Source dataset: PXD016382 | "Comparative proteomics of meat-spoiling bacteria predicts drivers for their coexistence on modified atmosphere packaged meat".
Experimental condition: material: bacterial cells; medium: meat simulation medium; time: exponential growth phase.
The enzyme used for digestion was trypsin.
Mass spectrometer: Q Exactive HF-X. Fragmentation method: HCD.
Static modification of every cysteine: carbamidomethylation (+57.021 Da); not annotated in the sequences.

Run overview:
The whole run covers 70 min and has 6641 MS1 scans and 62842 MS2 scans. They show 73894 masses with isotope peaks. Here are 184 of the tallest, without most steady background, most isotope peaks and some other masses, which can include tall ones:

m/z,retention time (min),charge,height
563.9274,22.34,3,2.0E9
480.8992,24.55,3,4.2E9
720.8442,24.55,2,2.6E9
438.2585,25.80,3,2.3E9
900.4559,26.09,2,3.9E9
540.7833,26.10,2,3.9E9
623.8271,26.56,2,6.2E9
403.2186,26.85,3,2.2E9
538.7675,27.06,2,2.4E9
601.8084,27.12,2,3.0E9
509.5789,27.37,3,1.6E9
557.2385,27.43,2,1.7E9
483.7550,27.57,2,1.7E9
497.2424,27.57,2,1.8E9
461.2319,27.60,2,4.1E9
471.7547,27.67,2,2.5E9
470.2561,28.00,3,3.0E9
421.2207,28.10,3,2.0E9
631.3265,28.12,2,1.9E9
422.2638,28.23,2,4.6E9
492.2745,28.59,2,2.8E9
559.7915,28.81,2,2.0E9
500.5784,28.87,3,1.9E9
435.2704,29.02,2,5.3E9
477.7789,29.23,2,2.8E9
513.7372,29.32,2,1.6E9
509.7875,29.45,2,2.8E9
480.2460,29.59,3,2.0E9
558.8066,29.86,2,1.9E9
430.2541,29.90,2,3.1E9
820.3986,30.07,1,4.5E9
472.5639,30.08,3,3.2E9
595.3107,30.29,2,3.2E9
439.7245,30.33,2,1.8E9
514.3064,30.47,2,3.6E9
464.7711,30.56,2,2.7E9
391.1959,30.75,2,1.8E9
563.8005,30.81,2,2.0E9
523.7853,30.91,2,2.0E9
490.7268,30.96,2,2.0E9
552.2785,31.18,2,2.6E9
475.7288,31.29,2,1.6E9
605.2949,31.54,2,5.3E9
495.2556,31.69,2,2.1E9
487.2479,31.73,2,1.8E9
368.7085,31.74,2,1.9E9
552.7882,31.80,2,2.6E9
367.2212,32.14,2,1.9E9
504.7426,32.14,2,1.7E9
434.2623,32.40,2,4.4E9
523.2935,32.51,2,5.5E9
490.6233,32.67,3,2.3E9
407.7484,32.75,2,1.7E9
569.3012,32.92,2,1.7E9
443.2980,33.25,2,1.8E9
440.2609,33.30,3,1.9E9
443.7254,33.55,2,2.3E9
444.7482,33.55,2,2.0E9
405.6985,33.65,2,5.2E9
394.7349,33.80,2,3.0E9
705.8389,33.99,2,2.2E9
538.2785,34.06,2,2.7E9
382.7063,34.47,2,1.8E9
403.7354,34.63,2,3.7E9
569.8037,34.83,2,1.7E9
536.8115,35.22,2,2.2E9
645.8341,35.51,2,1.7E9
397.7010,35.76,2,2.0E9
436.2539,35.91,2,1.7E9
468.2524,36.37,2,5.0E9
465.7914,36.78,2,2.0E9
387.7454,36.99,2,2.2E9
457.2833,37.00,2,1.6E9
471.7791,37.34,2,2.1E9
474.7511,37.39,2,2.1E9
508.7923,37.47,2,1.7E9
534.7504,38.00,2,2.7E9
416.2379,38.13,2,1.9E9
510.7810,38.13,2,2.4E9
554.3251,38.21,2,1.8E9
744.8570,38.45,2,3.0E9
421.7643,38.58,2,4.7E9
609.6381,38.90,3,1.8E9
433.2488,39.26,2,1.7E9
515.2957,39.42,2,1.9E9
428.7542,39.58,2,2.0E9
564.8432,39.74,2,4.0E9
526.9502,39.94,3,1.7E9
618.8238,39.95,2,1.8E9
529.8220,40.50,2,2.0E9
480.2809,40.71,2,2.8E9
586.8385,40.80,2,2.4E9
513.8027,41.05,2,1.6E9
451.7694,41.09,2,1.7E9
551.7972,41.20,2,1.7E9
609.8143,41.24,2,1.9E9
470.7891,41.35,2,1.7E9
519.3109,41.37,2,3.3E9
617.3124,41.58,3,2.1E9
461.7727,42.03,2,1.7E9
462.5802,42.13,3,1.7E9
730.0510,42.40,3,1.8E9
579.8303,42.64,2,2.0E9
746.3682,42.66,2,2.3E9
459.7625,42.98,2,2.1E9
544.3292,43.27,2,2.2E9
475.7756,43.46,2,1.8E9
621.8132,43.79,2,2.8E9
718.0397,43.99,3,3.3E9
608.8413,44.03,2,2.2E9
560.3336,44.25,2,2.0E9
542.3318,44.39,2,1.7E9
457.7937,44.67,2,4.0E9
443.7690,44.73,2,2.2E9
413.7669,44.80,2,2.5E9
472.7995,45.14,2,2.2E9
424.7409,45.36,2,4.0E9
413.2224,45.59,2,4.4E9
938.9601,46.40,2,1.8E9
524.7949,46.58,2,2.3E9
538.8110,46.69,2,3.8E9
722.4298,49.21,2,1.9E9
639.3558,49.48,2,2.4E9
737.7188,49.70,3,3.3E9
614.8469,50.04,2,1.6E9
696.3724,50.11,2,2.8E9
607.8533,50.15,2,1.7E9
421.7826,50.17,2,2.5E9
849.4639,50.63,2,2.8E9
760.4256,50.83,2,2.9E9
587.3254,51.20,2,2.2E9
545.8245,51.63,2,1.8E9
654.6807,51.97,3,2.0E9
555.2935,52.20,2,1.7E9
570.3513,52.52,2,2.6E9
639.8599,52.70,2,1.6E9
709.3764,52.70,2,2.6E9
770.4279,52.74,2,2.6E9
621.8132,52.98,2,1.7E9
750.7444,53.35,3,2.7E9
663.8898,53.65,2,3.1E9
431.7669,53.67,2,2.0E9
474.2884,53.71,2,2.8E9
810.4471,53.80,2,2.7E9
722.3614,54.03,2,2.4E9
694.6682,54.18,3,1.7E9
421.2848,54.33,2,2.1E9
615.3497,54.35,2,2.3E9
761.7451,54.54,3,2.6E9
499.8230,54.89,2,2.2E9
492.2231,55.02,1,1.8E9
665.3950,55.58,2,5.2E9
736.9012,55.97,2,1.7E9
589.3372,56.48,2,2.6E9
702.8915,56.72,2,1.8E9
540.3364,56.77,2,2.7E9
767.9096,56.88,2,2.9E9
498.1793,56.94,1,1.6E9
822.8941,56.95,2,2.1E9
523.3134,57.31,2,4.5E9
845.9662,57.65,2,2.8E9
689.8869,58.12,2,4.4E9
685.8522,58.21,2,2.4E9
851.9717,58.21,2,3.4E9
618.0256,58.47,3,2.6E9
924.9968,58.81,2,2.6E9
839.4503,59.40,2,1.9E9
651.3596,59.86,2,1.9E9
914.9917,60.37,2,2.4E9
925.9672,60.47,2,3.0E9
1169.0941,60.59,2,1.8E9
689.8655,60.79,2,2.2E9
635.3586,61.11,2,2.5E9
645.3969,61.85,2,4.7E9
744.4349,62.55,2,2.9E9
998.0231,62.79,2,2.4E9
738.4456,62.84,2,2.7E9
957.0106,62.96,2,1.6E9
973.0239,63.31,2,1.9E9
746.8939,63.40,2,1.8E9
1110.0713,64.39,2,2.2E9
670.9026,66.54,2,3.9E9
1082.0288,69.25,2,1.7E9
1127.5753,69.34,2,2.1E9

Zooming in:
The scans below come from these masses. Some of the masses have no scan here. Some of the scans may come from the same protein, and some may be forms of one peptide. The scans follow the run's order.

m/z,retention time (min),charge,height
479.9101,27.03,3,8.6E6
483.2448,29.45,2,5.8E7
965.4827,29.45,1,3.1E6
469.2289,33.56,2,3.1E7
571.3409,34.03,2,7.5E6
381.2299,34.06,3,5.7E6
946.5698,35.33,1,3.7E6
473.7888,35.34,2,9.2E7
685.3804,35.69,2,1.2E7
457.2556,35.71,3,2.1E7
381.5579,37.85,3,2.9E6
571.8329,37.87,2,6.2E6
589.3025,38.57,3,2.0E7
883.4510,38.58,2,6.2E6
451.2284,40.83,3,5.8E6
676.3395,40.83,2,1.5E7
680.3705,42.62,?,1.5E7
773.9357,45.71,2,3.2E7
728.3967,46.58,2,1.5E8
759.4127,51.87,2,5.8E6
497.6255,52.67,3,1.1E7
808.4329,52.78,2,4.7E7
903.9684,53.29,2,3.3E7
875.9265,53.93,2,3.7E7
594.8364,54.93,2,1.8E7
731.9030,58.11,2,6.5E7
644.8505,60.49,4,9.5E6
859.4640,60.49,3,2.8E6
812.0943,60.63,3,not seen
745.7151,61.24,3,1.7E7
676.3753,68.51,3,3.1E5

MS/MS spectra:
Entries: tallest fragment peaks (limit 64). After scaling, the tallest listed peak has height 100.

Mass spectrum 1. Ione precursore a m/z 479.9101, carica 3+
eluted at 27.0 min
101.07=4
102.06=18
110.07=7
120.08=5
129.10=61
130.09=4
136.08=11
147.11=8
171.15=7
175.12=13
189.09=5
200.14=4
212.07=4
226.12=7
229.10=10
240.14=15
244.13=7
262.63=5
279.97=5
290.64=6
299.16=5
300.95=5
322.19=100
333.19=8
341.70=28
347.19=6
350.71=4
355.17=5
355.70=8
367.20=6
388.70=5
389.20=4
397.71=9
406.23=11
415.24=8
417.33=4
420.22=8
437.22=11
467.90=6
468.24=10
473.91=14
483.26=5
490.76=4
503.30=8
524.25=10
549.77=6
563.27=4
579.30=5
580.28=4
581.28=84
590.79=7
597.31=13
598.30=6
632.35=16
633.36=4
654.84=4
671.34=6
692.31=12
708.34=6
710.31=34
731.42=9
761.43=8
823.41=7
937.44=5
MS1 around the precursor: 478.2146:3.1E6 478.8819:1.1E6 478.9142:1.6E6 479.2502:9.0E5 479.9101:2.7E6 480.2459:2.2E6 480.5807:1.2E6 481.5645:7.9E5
Annotated peaks: 322.19 = y2, 581.28 = y5, 710.31 = y6, 102.06 = a1, 240.14 = b2-H2O, 473.91 = p-H2O³⁺, 597.31 = b5-H2O, 175.12 = y1, 692.31 = y6-H2O, 437.22 = y3, 524.25 = y4, 355.70 = b6-H2O²⁺, 420.22 = b7-H2O²⁺, 590.79 = y10²⁺, 823.41 = y7, 244.13 = KD internal, 549.77 = b10-H2O²⁺, 598.30 = b5-NH3, 355.17 = b3-H2O, 483.26 = b4-H2O, 299.16 = b5-H2O²⁺, 937.44 = y8, 262.63 = y4²⁺, 120.08 = imm(F), 654.84 = y11²⁺, 563.27 = y5-H2O
Putative peptide: EKDKNLEGSDFR (99%)

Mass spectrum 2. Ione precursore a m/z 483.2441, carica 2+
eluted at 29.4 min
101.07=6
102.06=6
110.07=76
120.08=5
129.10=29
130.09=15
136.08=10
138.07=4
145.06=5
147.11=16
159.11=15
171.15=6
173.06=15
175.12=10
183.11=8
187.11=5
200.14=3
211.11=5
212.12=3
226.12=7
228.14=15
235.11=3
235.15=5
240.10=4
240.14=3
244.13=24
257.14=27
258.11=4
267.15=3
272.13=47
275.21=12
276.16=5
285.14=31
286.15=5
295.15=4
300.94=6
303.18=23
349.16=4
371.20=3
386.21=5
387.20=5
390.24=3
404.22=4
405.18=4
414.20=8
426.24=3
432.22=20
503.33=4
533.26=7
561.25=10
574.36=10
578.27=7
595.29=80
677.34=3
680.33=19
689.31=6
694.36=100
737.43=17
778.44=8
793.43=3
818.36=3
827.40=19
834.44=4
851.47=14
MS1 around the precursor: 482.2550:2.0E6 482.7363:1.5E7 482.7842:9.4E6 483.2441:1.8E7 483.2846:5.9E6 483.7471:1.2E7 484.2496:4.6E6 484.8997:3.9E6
Annotated peaks: 694.36 = y5, 595.29 = y4, 272.13 = b3, 244.13 = a3, 303.18 = y2, 432.22 = y3, 173.06 = b2, 175.12 = y1, 136.08 = imm(Y), 101.07 = imm(Q), 102.06 = imm(E), 145.06 = a2, 258.11 = EQ internal, 240.10 = EQ-H2O internal, 793.43 = y6, 371.20 = b4, 677.34 = y5-NH3
Putative peptide: DGVVYEQR (99%)
Apparently also in the isolation window: HFFEQEK/2 at m/z 482.74, with 147.11 = y1, 276.16 = y2, 285.14 = b2, 404.22 = y3, 533.26 = y4, 561.25 = b4, 680.33 = y5, 689.31 = b5, 818.36 = b6, 827.40 = y6

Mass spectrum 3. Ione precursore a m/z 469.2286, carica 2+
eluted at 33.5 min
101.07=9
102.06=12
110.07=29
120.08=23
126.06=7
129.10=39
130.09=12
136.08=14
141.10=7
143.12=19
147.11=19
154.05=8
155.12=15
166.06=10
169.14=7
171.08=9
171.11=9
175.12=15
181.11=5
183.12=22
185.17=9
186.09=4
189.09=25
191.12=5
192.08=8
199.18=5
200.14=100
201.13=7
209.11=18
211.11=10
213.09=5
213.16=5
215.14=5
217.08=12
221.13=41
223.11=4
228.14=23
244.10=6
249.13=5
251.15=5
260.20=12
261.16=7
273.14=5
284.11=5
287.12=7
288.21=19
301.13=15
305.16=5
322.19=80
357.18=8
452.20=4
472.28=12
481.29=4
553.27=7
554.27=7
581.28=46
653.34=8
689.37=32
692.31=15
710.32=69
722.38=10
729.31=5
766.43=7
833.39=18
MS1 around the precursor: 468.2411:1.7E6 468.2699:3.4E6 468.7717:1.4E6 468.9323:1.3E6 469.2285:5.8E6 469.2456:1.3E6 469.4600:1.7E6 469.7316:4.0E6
Compared with scan 1, this peptide measures about 500.27 Da lighter. Shared peaks include scan 1's y1, y2, y5 and y6.
Annotated peaks: 200.14 = a2, 322.19 = y2, 710.32 = y6, 581.28 = y5, 120.08 = imm(F), 228.14 = b2, 175.12 = y1, 692.31 = y6-H2O, 102.06 = imm(E), 211.11 = b2-NH3, 357.18 = b3, 305.16 = y2-NH3
Putative peptide: NLEGSDFR (95%)

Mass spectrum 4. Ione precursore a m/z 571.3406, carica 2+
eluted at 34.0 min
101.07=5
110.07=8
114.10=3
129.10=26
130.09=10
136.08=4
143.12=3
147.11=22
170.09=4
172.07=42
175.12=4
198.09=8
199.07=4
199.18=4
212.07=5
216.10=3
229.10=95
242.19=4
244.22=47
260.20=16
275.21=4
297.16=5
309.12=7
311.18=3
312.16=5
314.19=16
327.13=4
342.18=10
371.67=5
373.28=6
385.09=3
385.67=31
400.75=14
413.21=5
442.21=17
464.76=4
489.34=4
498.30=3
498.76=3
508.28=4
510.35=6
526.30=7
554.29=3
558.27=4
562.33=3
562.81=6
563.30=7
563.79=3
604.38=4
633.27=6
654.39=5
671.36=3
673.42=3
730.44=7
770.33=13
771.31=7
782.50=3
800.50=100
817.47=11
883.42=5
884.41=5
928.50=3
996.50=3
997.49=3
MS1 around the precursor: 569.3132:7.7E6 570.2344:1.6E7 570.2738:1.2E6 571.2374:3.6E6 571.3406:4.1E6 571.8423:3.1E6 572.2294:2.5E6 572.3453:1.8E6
Annotated peaks: 800.50 = y7, 229.10 = b3, 172.07 = b2, 129.10 = y1-H2O, 147.11 = y1, 314.19 = a4, 400.75 = y7²⁺, 342.18 = b4, 130.09 = y1-NH3, 526.30 = PVDTL internal, 413.21 = PVDT internal, 654.39 = PVDTLK internal, 212.07 = b3-NH3, 275.21 = y2, 242.19 = LK internal, 489.34 = y4, 604.38 = y5
Putative peptide: NGGIPVDTLKK (99%)

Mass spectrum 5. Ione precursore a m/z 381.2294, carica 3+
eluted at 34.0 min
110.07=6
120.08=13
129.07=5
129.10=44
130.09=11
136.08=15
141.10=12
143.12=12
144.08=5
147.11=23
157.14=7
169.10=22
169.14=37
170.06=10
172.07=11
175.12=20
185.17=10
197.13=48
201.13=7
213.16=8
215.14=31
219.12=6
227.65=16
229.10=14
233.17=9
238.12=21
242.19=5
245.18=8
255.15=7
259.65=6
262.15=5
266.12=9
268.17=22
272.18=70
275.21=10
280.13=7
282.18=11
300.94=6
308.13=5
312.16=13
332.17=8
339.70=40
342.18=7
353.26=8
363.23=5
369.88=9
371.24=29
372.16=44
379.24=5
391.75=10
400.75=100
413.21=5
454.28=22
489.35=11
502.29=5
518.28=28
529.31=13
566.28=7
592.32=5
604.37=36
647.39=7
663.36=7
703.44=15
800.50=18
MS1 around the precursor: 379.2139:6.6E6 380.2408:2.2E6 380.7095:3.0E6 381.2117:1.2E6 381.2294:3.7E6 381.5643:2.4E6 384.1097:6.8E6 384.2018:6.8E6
Same neutral mass as scan 4, at another charge and at about the same time. Recurring here: that scan's b3, b4, y1, y2, y4, y5, y7 and y7²⁺.
Annotated peaks: 400.75 = y7²⁺, 129.10 = y1-H2O, 604.37 = y5, 147.11 = y1, 268.17 = GIP internal, 800.50 = y7, 703.44 = y6, 229.10 = b3, 312.16 = PVD internal, 130.09 = y1-NH3, 172.07 = b2, 489.35 = y4, 275.21 = y2, 391.75 = y7-H2O²⁺, 245.18 = y4²⁺, 342.18 = b4, 144.08 = a2, 413.21 = PVDT internal
Putative peptide: NGGIPVDTLKK (99%)

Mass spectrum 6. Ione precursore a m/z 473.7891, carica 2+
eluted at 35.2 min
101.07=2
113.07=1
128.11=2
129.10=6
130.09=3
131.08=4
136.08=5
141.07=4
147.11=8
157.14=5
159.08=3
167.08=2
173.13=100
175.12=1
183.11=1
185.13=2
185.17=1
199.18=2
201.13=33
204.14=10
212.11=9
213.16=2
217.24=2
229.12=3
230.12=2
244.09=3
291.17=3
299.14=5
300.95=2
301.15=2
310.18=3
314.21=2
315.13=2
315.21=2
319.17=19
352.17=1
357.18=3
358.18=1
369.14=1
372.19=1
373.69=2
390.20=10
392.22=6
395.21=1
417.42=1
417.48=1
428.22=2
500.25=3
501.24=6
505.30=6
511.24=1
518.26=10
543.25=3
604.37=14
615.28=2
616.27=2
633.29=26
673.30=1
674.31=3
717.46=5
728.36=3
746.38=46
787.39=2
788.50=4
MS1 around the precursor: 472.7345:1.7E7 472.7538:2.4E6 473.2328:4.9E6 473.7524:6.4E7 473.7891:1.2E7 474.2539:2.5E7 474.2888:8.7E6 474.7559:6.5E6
Annotated peaks: 604.37 = y6, 204.14 = y2, 212.11 = b3-H2O, 147.11 = y1, 129.10 = y1-H2O, 505.30 = y5, 392.22 = y4, 717.46 = y7, 131.08 = a2, 141.07 = b2-H2O, 788.50 = y8, 291.17 = y3, 159.08 = b2, 130.09 = y1-NH3, 230.12 = b3
Putative peptide: GTAIVITSGK (99%)

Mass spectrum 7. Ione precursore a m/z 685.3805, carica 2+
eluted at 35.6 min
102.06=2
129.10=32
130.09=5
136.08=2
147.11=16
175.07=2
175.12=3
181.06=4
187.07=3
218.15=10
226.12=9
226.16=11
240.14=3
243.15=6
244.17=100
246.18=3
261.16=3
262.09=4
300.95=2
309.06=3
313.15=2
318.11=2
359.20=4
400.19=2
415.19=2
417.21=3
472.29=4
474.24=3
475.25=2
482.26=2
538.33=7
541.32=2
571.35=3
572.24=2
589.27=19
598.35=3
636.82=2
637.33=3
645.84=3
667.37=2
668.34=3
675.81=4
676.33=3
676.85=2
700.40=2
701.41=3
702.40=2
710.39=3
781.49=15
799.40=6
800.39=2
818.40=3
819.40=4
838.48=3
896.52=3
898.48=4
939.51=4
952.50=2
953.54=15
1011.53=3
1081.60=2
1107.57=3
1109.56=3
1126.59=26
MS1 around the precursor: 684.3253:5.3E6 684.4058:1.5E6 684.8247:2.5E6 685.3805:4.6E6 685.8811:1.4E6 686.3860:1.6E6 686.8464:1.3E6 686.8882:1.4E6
Annotated peaks: 244.17 = y2, 129.10 = y1-H2O, 1126.59 = b11, 589.27 = b6, 147.11 = y1, 953.54 = y9, 781.49 = y7, 226.16 = y2-H2O, 538.33 = PIVLD internal, 243.15 = NK internal, 799.40 = b8, 130.09 = y1-NH3, 898.48 = b9, 359.20 = y3, 472.29 = y4, 474.24 = b5, 571.35 = y5, 896.52 = y8, 598.35 = y11²⁺, 1109.56 = b11-NH3, 417.21 = b4, 572.24 = b6-NH3, 400.19 = b4-NH3, 541.32 = y10²⁺, 175.07 = b2
Putative peptide: SSNKGDPIVLDPK (99%)

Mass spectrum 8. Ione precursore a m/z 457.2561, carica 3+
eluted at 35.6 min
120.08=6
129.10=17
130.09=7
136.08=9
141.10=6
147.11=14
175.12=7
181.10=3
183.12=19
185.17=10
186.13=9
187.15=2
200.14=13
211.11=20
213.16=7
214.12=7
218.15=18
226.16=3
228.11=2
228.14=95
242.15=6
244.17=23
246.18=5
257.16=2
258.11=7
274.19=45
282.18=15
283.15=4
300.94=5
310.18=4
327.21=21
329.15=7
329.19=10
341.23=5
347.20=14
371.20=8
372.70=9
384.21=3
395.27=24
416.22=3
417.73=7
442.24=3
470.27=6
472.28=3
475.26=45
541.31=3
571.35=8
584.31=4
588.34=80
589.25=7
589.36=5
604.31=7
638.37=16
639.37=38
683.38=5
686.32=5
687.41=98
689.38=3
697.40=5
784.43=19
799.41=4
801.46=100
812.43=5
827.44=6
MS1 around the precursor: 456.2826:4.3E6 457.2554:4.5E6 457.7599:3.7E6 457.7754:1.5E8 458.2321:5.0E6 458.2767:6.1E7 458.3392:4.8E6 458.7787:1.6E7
Same neutral mass as scan 7, at another charge and at about the same time. Recurring here: scan 7's b8, y1, y2, y4 and y5.
Annotated peaks: 244.17 = y2, 129.10 = y1-H2O, 147.11 = y1, 571.35 = y5, 130.09 = y1-NH3, 686.32 = b7, 799.41 = b8, 226.16 = y2-H2O, 472.28 = y4
Putative peptide: SSNKGDPIVLDPK (90%)
Apparently also in the isolation window: INVIQEAK/2 at m/z 457.77, with 218.15 = y2, 228.14 = b2, 327.21 = b3, 347.20 = y3, 475.26 = y4, 588.34 = y5, 687.41 = y6, 697.40 = b6, 801.46 = y7

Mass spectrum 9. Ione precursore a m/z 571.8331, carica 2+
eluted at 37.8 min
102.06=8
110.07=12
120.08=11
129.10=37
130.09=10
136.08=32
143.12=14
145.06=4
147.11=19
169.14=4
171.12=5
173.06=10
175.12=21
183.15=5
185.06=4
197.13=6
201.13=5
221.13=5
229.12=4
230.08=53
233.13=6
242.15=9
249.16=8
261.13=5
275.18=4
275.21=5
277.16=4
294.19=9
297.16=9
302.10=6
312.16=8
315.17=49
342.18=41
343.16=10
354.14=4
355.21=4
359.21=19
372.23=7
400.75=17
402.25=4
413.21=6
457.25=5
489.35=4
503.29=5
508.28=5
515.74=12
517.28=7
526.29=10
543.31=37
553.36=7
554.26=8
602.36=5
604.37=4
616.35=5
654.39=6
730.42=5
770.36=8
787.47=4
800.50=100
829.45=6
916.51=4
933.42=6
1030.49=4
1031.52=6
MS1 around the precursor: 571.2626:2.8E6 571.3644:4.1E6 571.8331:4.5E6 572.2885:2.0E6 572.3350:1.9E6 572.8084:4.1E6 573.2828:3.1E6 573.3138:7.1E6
Relative to scan 4, this peptide measures about 0.98 Da heavier. The peaks in common include that scan's y1, y2, y4, y5, y7 and y7²⁺. Shifted by that mass: that scan's b2 to 173.06, b3 to 230.08, b4 to 343.16.
Annotated peaks: 800.50 = y7, 230.08 = b3, 315.17 = a4, 129.10 = y1-H2O, 147.11 = y1, 400.75 = y7²⁺, 130.09 = y1-NH3, 173.06 = b2, 343.16 = b4, 312.16 = PVD internal, 654.39 = PVDTLK internal, 413.21 = PVDT internal, 275.21 = y2, 145.06 = a2, 604.37 = y5, 489.35 = y4
Putative peptide: N(+0.98)GGIPVDTLKK (98%)

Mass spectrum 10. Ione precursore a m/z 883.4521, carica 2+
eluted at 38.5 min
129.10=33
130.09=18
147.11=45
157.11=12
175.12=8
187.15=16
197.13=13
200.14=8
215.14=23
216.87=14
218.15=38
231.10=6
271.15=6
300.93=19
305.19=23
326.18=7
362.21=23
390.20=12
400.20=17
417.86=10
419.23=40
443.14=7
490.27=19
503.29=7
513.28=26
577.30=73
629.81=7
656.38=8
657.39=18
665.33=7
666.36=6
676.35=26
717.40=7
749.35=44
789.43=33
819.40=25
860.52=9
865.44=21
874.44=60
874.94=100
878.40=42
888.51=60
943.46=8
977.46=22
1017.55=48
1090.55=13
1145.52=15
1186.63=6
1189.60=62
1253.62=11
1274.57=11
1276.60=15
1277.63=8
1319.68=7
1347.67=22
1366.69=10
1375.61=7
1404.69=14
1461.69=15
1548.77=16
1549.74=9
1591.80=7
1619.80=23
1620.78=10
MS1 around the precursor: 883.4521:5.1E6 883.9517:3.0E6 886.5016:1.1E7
Annotated peaks: 874.94 = p-NH3²⁺, 577.30 = y7, 1189.60 = b10, 874.44 = p-H2O²⁺, 888.51 = b7, 1017.55 = b8, 147.11 = y1, 749.35 = y9, 878.40 = y10, 419.23 = y5, 218.15 = y2, 129.10 = y1-H2O, 789.43 = b6, 676.35 = b5, 513.28 = b4, 1619.80 = b16, 305.19 = y3, 362.21 = y4, 977.46 = y11, 1347.67 = b12, 490.27 = y6, 130.09 = y1-NH3, 400.20 = b3, 1548.77 = b15, 1461.69 = b14, 1404.69 = b13, 1090.55 = y12, 1253.62 = y13, 1366.69 = y14, 200.14 = y2-H2O, 1591.80 = y16-H2O, 629.81 = b11-H2O²⁺, 1319.68 = a12, 665.33 = b12-H2O²⁺, 271.15 = b2
Putative peptide: RNEIYLVEGDSAGGSAK (99%)

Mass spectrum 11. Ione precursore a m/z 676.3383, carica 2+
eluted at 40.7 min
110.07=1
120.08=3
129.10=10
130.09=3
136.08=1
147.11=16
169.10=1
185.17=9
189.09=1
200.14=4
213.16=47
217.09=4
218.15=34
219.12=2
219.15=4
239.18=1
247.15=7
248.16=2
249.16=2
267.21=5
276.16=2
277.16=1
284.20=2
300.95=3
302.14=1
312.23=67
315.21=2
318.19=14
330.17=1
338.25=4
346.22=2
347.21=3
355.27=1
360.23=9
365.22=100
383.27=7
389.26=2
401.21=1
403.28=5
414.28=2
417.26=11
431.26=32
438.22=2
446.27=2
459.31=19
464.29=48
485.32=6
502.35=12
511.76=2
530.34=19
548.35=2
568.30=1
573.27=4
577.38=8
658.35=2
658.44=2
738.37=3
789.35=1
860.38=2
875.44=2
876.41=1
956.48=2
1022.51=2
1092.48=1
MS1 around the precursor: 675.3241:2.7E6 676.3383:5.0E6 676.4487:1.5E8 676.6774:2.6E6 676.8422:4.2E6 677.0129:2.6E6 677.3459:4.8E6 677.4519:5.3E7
Annotated peaks: 147.11 = y1, 129.10 = y1-H2O, 217.09 = b2, 130.09 = y1-NH3, 120.08 = imm(F), 738.37 = y6, 446.27 = y4, 875.44 = y7, 1022.51 = y8, 438.22 = y7²⁺, 511.76 = y8²⁺, 568.30 = y9²⁺, 1092.48 = b9, 189.09 = a2, 330.17 = b3, 136.08 = imm(Y), 110.07 = imm(H)
Putative peptide: SEIFHYEEGIK (90%)
Apparently also in the isolation window: LGEKENADVLVATDPDADR/3 at m/z 676.68, with 573.27 = y5, 789.35 = y7, 860.38 = y8, 956.48 = b9

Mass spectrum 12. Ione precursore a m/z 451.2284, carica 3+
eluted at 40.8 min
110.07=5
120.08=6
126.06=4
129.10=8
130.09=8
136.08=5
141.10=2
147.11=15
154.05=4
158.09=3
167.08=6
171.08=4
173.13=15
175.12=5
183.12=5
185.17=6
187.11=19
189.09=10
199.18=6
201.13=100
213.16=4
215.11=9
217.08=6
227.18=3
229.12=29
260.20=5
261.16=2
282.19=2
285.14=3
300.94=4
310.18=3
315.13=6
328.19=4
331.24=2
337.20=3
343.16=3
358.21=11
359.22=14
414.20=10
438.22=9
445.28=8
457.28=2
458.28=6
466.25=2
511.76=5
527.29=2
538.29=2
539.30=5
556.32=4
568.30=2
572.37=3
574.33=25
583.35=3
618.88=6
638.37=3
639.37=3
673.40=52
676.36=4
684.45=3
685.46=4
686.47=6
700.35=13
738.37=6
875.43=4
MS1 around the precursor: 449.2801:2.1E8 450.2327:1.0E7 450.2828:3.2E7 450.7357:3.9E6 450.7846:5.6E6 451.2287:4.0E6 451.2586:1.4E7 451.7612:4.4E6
Same neutral mass as scan 11, at another charge and at about the same time. The peaks in common include scan 11's b2, y1, y6, y7, y7²⁺, y8²⁺ and y9²⁺.
Annotated peaks: 147.11 = y1, 189.09 = a2, 438.22 = y7²⁺, 129.10 = y1-H2O, 130.09 = y1-NH3, 217.08 = b2, 738.37 = y6, 120.08 = imm(F), 110.07 = imm(H), 136.08 = imm(Y), 260.20 = y2, 511.76 = y8²⁺, 875.43 = y7, 568.30 = y9²⁺
Putative peptide: SEIFHYEEGIK (99%)

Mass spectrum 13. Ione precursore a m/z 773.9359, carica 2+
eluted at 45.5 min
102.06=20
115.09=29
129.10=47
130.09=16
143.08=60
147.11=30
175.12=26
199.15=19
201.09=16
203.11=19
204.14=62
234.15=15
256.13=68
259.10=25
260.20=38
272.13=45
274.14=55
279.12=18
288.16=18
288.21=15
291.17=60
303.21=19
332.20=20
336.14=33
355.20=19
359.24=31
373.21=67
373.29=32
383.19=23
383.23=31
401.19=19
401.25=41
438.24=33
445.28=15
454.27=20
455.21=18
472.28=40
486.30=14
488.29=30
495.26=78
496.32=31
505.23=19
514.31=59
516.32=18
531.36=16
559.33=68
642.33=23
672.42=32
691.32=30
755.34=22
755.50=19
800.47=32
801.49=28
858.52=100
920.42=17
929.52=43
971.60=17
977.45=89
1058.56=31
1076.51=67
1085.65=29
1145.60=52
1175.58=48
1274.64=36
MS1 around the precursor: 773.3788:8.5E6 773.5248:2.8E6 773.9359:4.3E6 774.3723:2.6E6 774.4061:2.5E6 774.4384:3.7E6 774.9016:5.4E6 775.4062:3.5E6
Annotated peaks: 858.52 = y9, 204.14 = y2, 129.10 = y1-H2O, 272.13 = b3-H2O, 401.25 = y8²⁺, 147.11 = y1, 1085.65 = y11, 801.49 = y8, 332.20 = y3, 203.11 = b2, 516.32 = y5, 971.60 = y10, 130.09 = y1-NH3, 445.28 = y4, 486.30 = y10²⁺
Putative peptide: TTSTANIGTALALQGK (99%)
Apparently also in the isolation window: AAEESEEQIAEALR/2 at m/z 773.39, with 143.08 = b2, 288.21 = y2, 359.24 = y3, 488.29 = y4, 559.33 = y5, 800.47 = y7, 929.52 = y8, 1058.56 = y9, 1145.60 = y10, 1274.64 = y11

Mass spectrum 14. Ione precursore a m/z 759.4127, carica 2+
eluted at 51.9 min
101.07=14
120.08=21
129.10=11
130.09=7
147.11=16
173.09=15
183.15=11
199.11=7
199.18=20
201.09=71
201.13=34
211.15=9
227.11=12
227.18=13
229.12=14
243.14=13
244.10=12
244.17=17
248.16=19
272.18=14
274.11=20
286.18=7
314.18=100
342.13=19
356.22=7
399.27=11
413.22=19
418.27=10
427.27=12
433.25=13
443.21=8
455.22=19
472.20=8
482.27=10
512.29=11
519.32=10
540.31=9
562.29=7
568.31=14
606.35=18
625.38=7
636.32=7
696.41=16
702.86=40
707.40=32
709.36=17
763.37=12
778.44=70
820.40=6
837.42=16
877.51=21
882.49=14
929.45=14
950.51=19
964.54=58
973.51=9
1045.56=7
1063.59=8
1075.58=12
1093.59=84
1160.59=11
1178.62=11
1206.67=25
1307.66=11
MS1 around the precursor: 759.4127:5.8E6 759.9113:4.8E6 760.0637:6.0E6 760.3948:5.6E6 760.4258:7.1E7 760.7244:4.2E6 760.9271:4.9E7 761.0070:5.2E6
Annotated peaks: 702.86 = y12²⁺, 120.08 = imm(F), 342.13 = PED internal, 455.22 = b4, 248.16 = y2, 950.51 = y8, 709.36 = y6, 837.42 = y7, 147.11 = y1, 568.31 = b5, 101.07 = imm(Q), 433.25 = y4, 129.10 = y1-H2O, 183.15 = a2, 1178.62 = y10, 1307.66 = y11, 540.31 = a5, 211.15 = b2, 1063.59 = y9, 562.29 = y5, 130.09 = y1-NH3, 820.40 = y7-NH3
Putative peptide: IPEDLLQFEGQTK (90%)
Apparently also in the isolation window: DLQDYWAIVHEK/2 at m/z 758.89, with 229.12 = b2, 413.22 = y3, 696.41 = y6, 882.49 = y7, 1045.56 = y8, 1160.59 = y9

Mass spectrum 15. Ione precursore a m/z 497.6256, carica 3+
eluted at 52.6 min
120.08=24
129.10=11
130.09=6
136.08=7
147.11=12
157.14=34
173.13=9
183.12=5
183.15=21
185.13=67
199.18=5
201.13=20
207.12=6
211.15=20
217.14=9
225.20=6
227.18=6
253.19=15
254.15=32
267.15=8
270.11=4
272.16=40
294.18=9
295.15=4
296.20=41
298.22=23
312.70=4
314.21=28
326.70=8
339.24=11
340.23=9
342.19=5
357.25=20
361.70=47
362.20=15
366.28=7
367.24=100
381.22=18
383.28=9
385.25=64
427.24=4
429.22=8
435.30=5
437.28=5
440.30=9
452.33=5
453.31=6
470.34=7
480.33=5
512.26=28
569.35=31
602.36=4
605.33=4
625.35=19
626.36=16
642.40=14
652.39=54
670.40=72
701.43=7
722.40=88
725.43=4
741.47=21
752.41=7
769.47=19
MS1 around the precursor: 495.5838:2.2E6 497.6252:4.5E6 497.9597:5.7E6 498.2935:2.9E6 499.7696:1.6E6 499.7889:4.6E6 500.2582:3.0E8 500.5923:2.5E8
Annotated peaks: 722.40 = y6, 670.40 = b6, 652.39 = b6-H2O, 361.70 = y6²⁺, 569.35 = b5, 512.26 = y4, 120.08 = imm(F), 741.47 = a7, 625.35 = y5, 769.47 = b7, 381.22 = y3, 642.40 = a6, 147.11 = y1, 129.10 = y1-H2O, 294.18 = y2, 440.30 = b4, 383.28 = b3, 429.22 = PLMS internal, 326.70 = b6-H2O²⁺, 130.09 = y1-NH3, 342.19 = PLM internal
Putative peptide: RILGETVPLMSFK (99%)

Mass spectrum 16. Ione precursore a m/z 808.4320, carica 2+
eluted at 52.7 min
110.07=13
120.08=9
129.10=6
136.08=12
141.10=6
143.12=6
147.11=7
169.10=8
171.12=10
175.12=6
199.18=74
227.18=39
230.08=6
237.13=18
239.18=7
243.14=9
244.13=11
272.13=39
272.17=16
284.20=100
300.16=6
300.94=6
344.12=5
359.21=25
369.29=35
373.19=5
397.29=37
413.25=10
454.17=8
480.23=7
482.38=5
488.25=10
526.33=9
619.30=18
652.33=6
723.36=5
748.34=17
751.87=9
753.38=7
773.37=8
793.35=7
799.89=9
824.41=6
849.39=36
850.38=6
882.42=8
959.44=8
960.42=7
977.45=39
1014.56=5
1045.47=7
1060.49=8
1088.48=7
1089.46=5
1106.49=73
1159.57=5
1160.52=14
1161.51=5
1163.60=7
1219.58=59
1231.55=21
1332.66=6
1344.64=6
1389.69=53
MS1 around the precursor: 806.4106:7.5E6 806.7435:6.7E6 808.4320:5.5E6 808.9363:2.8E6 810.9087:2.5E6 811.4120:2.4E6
Annotated peaks: 284.20 = b3, 199.18 = a2, 1106.49 = y9, 1219.58 = y10, 1389.69 = y12, 977.45 = y8, 227.18 = b2, 397.29 = b4, 849.39 = y7, 369.29 = a4, 359.21 = y3, 619.30 = y5, 748.34 = y6, 272.17 = y2, 488.25 = y4, 171.12 = IG internal, 413.25 = GLLE internal, 243.14 = LE internal, 959.44 = y8-H2O, 1088.48 = y9-H2O, 960.42 = y8-NH3, 1332.66 = y11, 175.12 = y1, 143.12 = IG-CO internal, 1089.46 = y9-NH3
Putative peptide: IIGLLEQTEMESPR (99%)
Apparently also in the isolation window: DGVIADYETTAAMMK/2 at m/z 808.38, with 147.11 = y1, 272.13 = b3, 652.33 = y6, 753.38 = y7, 882.42 = y8, 1160.52 = y10, 1231.55 = y11, 1344.64 = y12

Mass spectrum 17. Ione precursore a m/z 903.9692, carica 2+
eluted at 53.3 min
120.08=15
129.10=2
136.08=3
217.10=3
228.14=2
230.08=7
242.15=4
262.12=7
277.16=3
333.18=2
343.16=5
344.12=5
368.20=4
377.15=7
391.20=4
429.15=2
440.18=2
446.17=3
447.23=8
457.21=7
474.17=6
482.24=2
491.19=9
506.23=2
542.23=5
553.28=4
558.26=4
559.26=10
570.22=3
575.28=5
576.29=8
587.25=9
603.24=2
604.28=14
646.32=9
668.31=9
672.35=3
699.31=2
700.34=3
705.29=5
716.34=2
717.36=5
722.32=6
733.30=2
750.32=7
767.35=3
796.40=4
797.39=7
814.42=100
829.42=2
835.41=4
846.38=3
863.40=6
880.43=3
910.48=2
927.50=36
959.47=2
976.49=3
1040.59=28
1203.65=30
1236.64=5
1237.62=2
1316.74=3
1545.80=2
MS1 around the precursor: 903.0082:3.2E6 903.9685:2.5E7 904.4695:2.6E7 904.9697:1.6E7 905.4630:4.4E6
Annotated peaks: 814.42 = y8, 927.50 = y9, 1203.65 = y11, 1040.59 = y10, 120.08 = imm(F), 604.28 = b5, 587.25 = b5-NH3, 491.19 = b4, 646.32 = y6, 447.23 = y4, 576.29 = a5, 262.12 = b2, 377.15 = b3, 750.32 = b6-NH3, 797.39 = y8-NH3, 457.21 = NDNL internal, 230.08 = ND internal, 863.40 = b7-NH3, 474.17 = b4-NH3, 575.28 = y5, 717.36 = y7, 343.16 = DNL internal, 344.12 = NDN internal, 553.28 = PAAQNA internal, 368.20 = PAAQ internal, 391.20 = NLY internal, 558.26 = y5-NH3, 796.40 = y8-H2O, 767.35 = b6, 1316.74 = y12, 880.43 = b7, 976.49 = b8-NH3, 277.16 = LY internal, 136.08 = imm(Y), 700.34 = y7-NH3, 228.14 = NL internal, 129.10 = y1-H2O, 482.24 = PAAQN internal, 1545.80 = b14, 333.18 = y3, 506.23 = DNLY internal
Putative peptide: FNDNLYLLPAAQNADK (99%)

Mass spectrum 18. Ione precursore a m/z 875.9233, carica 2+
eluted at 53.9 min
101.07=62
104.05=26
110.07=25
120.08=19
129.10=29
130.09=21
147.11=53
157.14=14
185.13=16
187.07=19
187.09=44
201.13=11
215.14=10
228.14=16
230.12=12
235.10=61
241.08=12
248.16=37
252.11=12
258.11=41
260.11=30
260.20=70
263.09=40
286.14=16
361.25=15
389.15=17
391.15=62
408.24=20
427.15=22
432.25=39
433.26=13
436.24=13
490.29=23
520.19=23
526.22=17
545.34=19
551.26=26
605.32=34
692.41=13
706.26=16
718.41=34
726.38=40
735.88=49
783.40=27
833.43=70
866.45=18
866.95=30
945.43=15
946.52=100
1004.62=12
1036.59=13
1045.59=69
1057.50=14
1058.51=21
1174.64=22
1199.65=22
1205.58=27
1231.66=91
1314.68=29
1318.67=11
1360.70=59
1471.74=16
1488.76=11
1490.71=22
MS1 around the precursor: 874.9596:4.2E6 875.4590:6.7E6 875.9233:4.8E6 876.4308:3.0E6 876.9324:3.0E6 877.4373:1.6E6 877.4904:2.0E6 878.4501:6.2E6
Annotated peaks: 946.52 = y8, 1231.66 = y11, 833.43 = y7, 1045.59 = y9, 101.07 = imm(Q), 391.15 = b3, 235.10 = a2, 1360.70 = y12, 147.11 = y1, 735.88 = y13-H2O²⁺, 258.11 = QE internal, 263.09 = b2, 248.16 = y2, 605.32 = y5, 718.41 = y6, 260.11 = MQ internal, 129.10 = y1-H2O, 104.05 = imm(M), 490.29 = y4, 520.19 = b4, 1174.64 = y10, 130.09 = y1-NH3, 187.07 = EG internal, 389.15 = MQE internal, 1471.74 = y13-NH3, 286.14 = GEV internal, 706.26 = b6, 361.25 = y3, 230.12 = QE-CO internal, 1488.76 = y13, 215.14 = IT internal
Putative peptide: MMQEGEVLDIDEITK (90%)
Apparently also in the isolation window: ALNHDYTELFIGDIK/2 at m/z 874.96, with 185.13 = b2, 260.20 = y2, 432.25 = y4, 436.24 = b4, 545.34 = y5, 551.26 = b5, 692.41 = y6, 1057.50 = b9

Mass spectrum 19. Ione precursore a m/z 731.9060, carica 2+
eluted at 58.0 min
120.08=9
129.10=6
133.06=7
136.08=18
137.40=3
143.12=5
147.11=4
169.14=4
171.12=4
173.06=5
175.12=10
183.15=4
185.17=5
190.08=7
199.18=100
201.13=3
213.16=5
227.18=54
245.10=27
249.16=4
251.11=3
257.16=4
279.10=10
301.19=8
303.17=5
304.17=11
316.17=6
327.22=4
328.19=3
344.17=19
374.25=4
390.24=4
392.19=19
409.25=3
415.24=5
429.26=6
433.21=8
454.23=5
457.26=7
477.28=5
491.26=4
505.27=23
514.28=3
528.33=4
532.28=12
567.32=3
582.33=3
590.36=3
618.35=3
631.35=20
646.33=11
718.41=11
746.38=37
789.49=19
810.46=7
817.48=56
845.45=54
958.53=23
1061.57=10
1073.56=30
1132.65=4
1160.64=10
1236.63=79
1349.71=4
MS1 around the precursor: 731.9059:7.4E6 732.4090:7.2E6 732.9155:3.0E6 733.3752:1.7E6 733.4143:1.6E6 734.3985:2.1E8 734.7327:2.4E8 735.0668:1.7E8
Annotated peaks: 199.18 = a2, 1236.63 = y10, 845.45 = y7, 227.18 = b2, 746.38 = y6, 1073.56 = y9, 505.27 = b4, 958.53 = y8, 631.35 = y5, 392.19 = IYD internal, 136.08 = imm(Y), 532.28 = y4, 304.17 = y2, 175.12 = y1, 279.10 = YD internal, 433.21 = y3, 185.17 = IV-CO internal, 477.28 = a4, 213.16 = IV internal, 1349.71 = y11, 491.26 = YDIV internal, 390.24 = b3, 590.36 = a5, 618.35 = b5, 328.19 = DIV internal, 251.11 = YD-CO internal
Putative peptide: IIYDIVDVVEER (99%)

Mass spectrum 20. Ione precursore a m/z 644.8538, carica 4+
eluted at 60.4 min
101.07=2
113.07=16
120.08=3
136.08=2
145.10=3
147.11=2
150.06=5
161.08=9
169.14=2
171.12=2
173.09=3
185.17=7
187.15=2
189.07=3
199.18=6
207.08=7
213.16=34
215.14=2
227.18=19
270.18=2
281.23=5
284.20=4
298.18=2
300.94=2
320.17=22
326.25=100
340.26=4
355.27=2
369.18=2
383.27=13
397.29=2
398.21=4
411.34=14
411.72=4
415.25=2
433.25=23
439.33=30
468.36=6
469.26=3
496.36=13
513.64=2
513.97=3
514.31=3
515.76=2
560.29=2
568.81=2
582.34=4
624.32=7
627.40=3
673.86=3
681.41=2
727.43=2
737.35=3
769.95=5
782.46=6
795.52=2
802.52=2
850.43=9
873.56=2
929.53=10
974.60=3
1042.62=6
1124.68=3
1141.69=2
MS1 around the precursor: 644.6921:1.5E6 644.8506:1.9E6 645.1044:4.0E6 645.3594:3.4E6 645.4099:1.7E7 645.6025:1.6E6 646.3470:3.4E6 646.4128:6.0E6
Annotated peaks: 929.53 = y9, 161.08 = a2, 1042.62 = y10, 782.46 = y8, 769.95 = y15²⁺, 582.34 = y6, 514.31 = y15³⁺ M+2, 189.07 = b2, 469.26 = y5, 120.08 = imm(F), 513.97 = y15³⁺ M+1, 513.64 = y15³⁺, 1141.69 = y11, 147.11 = y1, 681.41 = y7, 101.07 = imm(Q)
Putative peptide: GMPVGMHASGIPTAQVIFTVLHAGGK (90%)

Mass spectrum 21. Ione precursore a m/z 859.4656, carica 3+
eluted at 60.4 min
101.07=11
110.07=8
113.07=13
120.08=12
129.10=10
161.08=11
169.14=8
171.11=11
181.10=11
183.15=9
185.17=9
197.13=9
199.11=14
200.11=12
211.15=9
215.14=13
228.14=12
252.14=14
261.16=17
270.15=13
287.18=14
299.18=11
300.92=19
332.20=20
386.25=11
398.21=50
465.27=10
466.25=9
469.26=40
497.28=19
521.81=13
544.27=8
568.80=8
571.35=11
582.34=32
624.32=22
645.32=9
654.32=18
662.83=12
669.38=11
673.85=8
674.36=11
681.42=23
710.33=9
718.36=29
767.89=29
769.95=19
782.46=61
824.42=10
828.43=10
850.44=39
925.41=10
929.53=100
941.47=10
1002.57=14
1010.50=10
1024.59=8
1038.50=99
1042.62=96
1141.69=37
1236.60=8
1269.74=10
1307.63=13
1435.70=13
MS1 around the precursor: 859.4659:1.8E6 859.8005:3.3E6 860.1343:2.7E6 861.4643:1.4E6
The same neutral mass as scan 20, in a different charge state and at about the same time. Shared peaks include scan 20's y5, y6, y7, y8, y9, y10, y11 and y15²⁺.
Annotated peaks: 929.53 = y9, 1038.50 = b11, 1042.62 = y10, 782.46 = y8, 398.21 = PTAQ internal, 469.26 = y5, 1141.69 = y11, 582.34 = y6, 718.36 = b15²⁺, 767.89 = b16²⁺, 681.42 = y7, 332.20 = y4, 497.28 = PTAQV internal, 769.95 = y15²⁺, 654.32 = b14²⁺, 261.16 = y3, 252.14 = PTA-H2O internal, 199.11 = PT internal, 1002.57 = y20²⁺, 1307.63 = b14, 1435.70 = b15, 521.81 = y10²⁺, 270.15 = PTA internal, 200.11 = AQ internal, 120.08 = imm(F), 228.14 = QV internal, 299.18 = AQV internal, 571.35 = y11²⁺, 101.07 = imm(Q), 171.11 = GI internal, 181.10 = PT-H2O internal, 161.08 = a2, 1269.74 = y12, 1010.50 = a11, 465.27 = y9²⁺, 925.41 = b10, 129.10 = y1-H2O, 645.32 = b14-H2O²⁺, 197.13 = PV internal, 211.15 = IP internal, 710.33 = b7, 183.15 = IP-CO internal, 169.14 = PV-CO internal, 1236.60 = b13, 110.07 = imm(H), 1024.59 = y10-H2O
Putative peptide: GMPVGMHASGIPTAQVIFTVLHAGGK (99%)

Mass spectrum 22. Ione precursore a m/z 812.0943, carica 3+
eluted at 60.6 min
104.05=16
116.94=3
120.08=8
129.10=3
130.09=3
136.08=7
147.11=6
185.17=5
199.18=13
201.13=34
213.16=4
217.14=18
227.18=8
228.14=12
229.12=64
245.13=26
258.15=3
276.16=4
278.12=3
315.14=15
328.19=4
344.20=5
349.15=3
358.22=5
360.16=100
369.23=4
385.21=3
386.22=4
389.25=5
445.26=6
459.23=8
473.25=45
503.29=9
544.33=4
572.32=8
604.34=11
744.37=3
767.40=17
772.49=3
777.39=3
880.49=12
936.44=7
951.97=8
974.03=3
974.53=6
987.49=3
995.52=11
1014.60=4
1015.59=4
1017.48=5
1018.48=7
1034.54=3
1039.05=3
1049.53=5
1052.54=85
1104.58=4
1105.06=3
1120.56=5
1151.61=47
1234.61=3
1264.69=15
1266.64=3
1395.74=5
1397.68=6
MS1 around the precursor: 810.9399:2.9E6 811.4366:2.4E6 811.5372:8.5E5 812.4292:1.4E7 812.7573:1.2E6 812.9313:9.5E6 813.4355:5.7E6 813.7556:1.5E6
Annotated peaks: 104.05 = imm(M), 228.14 = b2, 136.08 = imm(Y), 974.53 = y17²⁺ M+1, 147.11 = y1, 1015.59 = y9 M+1, 1014.60 = y9, 130.09 = y1-NH3, 974.03 = y17²⁺
Putative peptide: INMEYNDEAIQVLEGLEAVRK (60%)

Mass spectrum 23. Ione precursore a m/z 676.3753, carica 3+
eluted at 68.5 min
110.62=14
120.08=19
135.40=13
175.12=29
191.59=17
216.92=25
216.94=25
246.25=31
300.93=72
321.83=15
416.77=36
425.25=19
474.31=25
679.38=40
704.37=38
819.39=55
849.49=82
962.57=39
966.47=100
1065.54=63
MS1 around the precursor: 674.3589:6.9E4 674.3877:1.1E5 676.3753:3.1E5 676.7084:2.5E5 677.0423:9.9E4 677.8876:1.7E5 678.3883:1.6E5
Annotated peaks: 966.47 = y8, 849.49 = b8, 1065.54 = y9, 819.39 = y7, 679.38 = b6, 962.57 = b9, 704.37 = y6, 175.12 = y1, 474.31 = y4, 425.25 = b8²⁺, 120.08 = imm(F)
Putative peptide: HLSIDLLGIVFDDDSVIR (90%)

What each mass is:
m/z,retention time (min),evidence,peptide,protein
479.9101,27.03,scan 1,EKDKNLEGSDFR,parE
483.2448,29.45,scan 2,DGVVYEQR,parE
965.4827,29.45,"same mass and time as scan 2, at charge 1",DGVVYEQR,parE
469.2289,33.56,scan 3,NLEGSDFR,parE
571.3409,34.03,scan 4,NGGIPVDTLKK,parE
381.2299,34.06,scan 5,NGGIPVDTLKK,parE
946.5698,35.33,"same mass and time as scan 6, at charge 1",GTAIVITSGK,minD
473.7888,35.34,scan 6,GTAIVITSGK,minD
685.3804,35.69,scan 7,SSNKGDPIVLDPK,minD
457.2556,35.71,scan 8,SSNKGDPIVLDPK,minD
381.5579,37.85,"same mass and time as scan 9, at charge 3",N(+0.98)GGIPVDTLKK,parE
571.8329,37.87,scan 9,N(+0.98)GGIPVDTLKK,parE
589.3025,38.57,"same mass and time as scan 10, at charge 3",RNEIYLVEGDSAGGSAK,parE
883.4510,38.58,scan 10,RNEIYLVEGDSAGGSAK,parE
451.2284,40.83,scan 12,SEIFHYEEGIK,parE
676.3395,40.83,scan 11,SEIFHYEEGIK,parE
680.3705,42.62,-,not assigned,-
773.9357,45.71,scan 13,TTSTANIGTALALQGK,minD
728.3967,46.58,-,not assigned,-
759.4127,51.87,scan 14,IPEDLLQFEGQTK,parE
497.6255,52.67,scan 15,RILGETVPLMSFK,minD
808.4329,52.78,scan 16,IIGLLEQTEMESPR,minD
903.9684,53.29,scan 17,FNDNLYLLPAAQNADK,minD
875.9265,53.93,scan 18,MMQEGEVLDIDEITK,minD
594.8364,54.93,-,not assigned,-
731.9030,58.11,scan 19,IIYDIVDVVEER,minD
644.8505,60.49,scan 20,GMPVGMHASGIPTAQVIFTVLHAGGK,parE
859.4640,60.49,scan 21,GMPVGMHASGIPTAQVIFTVLHAGGK,parE
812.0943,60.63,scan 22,INMEYNDEAIQVLEGLEAVRK (uncertain),"parE, if the peptide is right"
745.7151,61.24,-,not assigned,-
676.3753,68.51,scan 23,HLSIDLLGIVFDDDSVIR,minD

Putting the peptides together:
- Scans 1, 2, 3, 4, 5, 9, 10, 11, 12, 14, 20 and 21: 8 peptides of DNA topoisomerase 4 subunit B (parE, A0AAW9K0Z8). These scans cover residues 80-105, 139-146, 149-159, 216-226, 307-318, 329-341 and 423-439 of its 671 residues. Scan 22 may belong here too.
- Scans 6, 7, 8, 13, 15, 16, 17, 18, 19 and 23: 9 peptides of Septum site-determining protein MinD (minD, A0AAW9JUJ1). These scans cover residues 2-11, 17-32, 56-67, 80-95, 156-169, 179-224 and 237-249 of its 262 residues.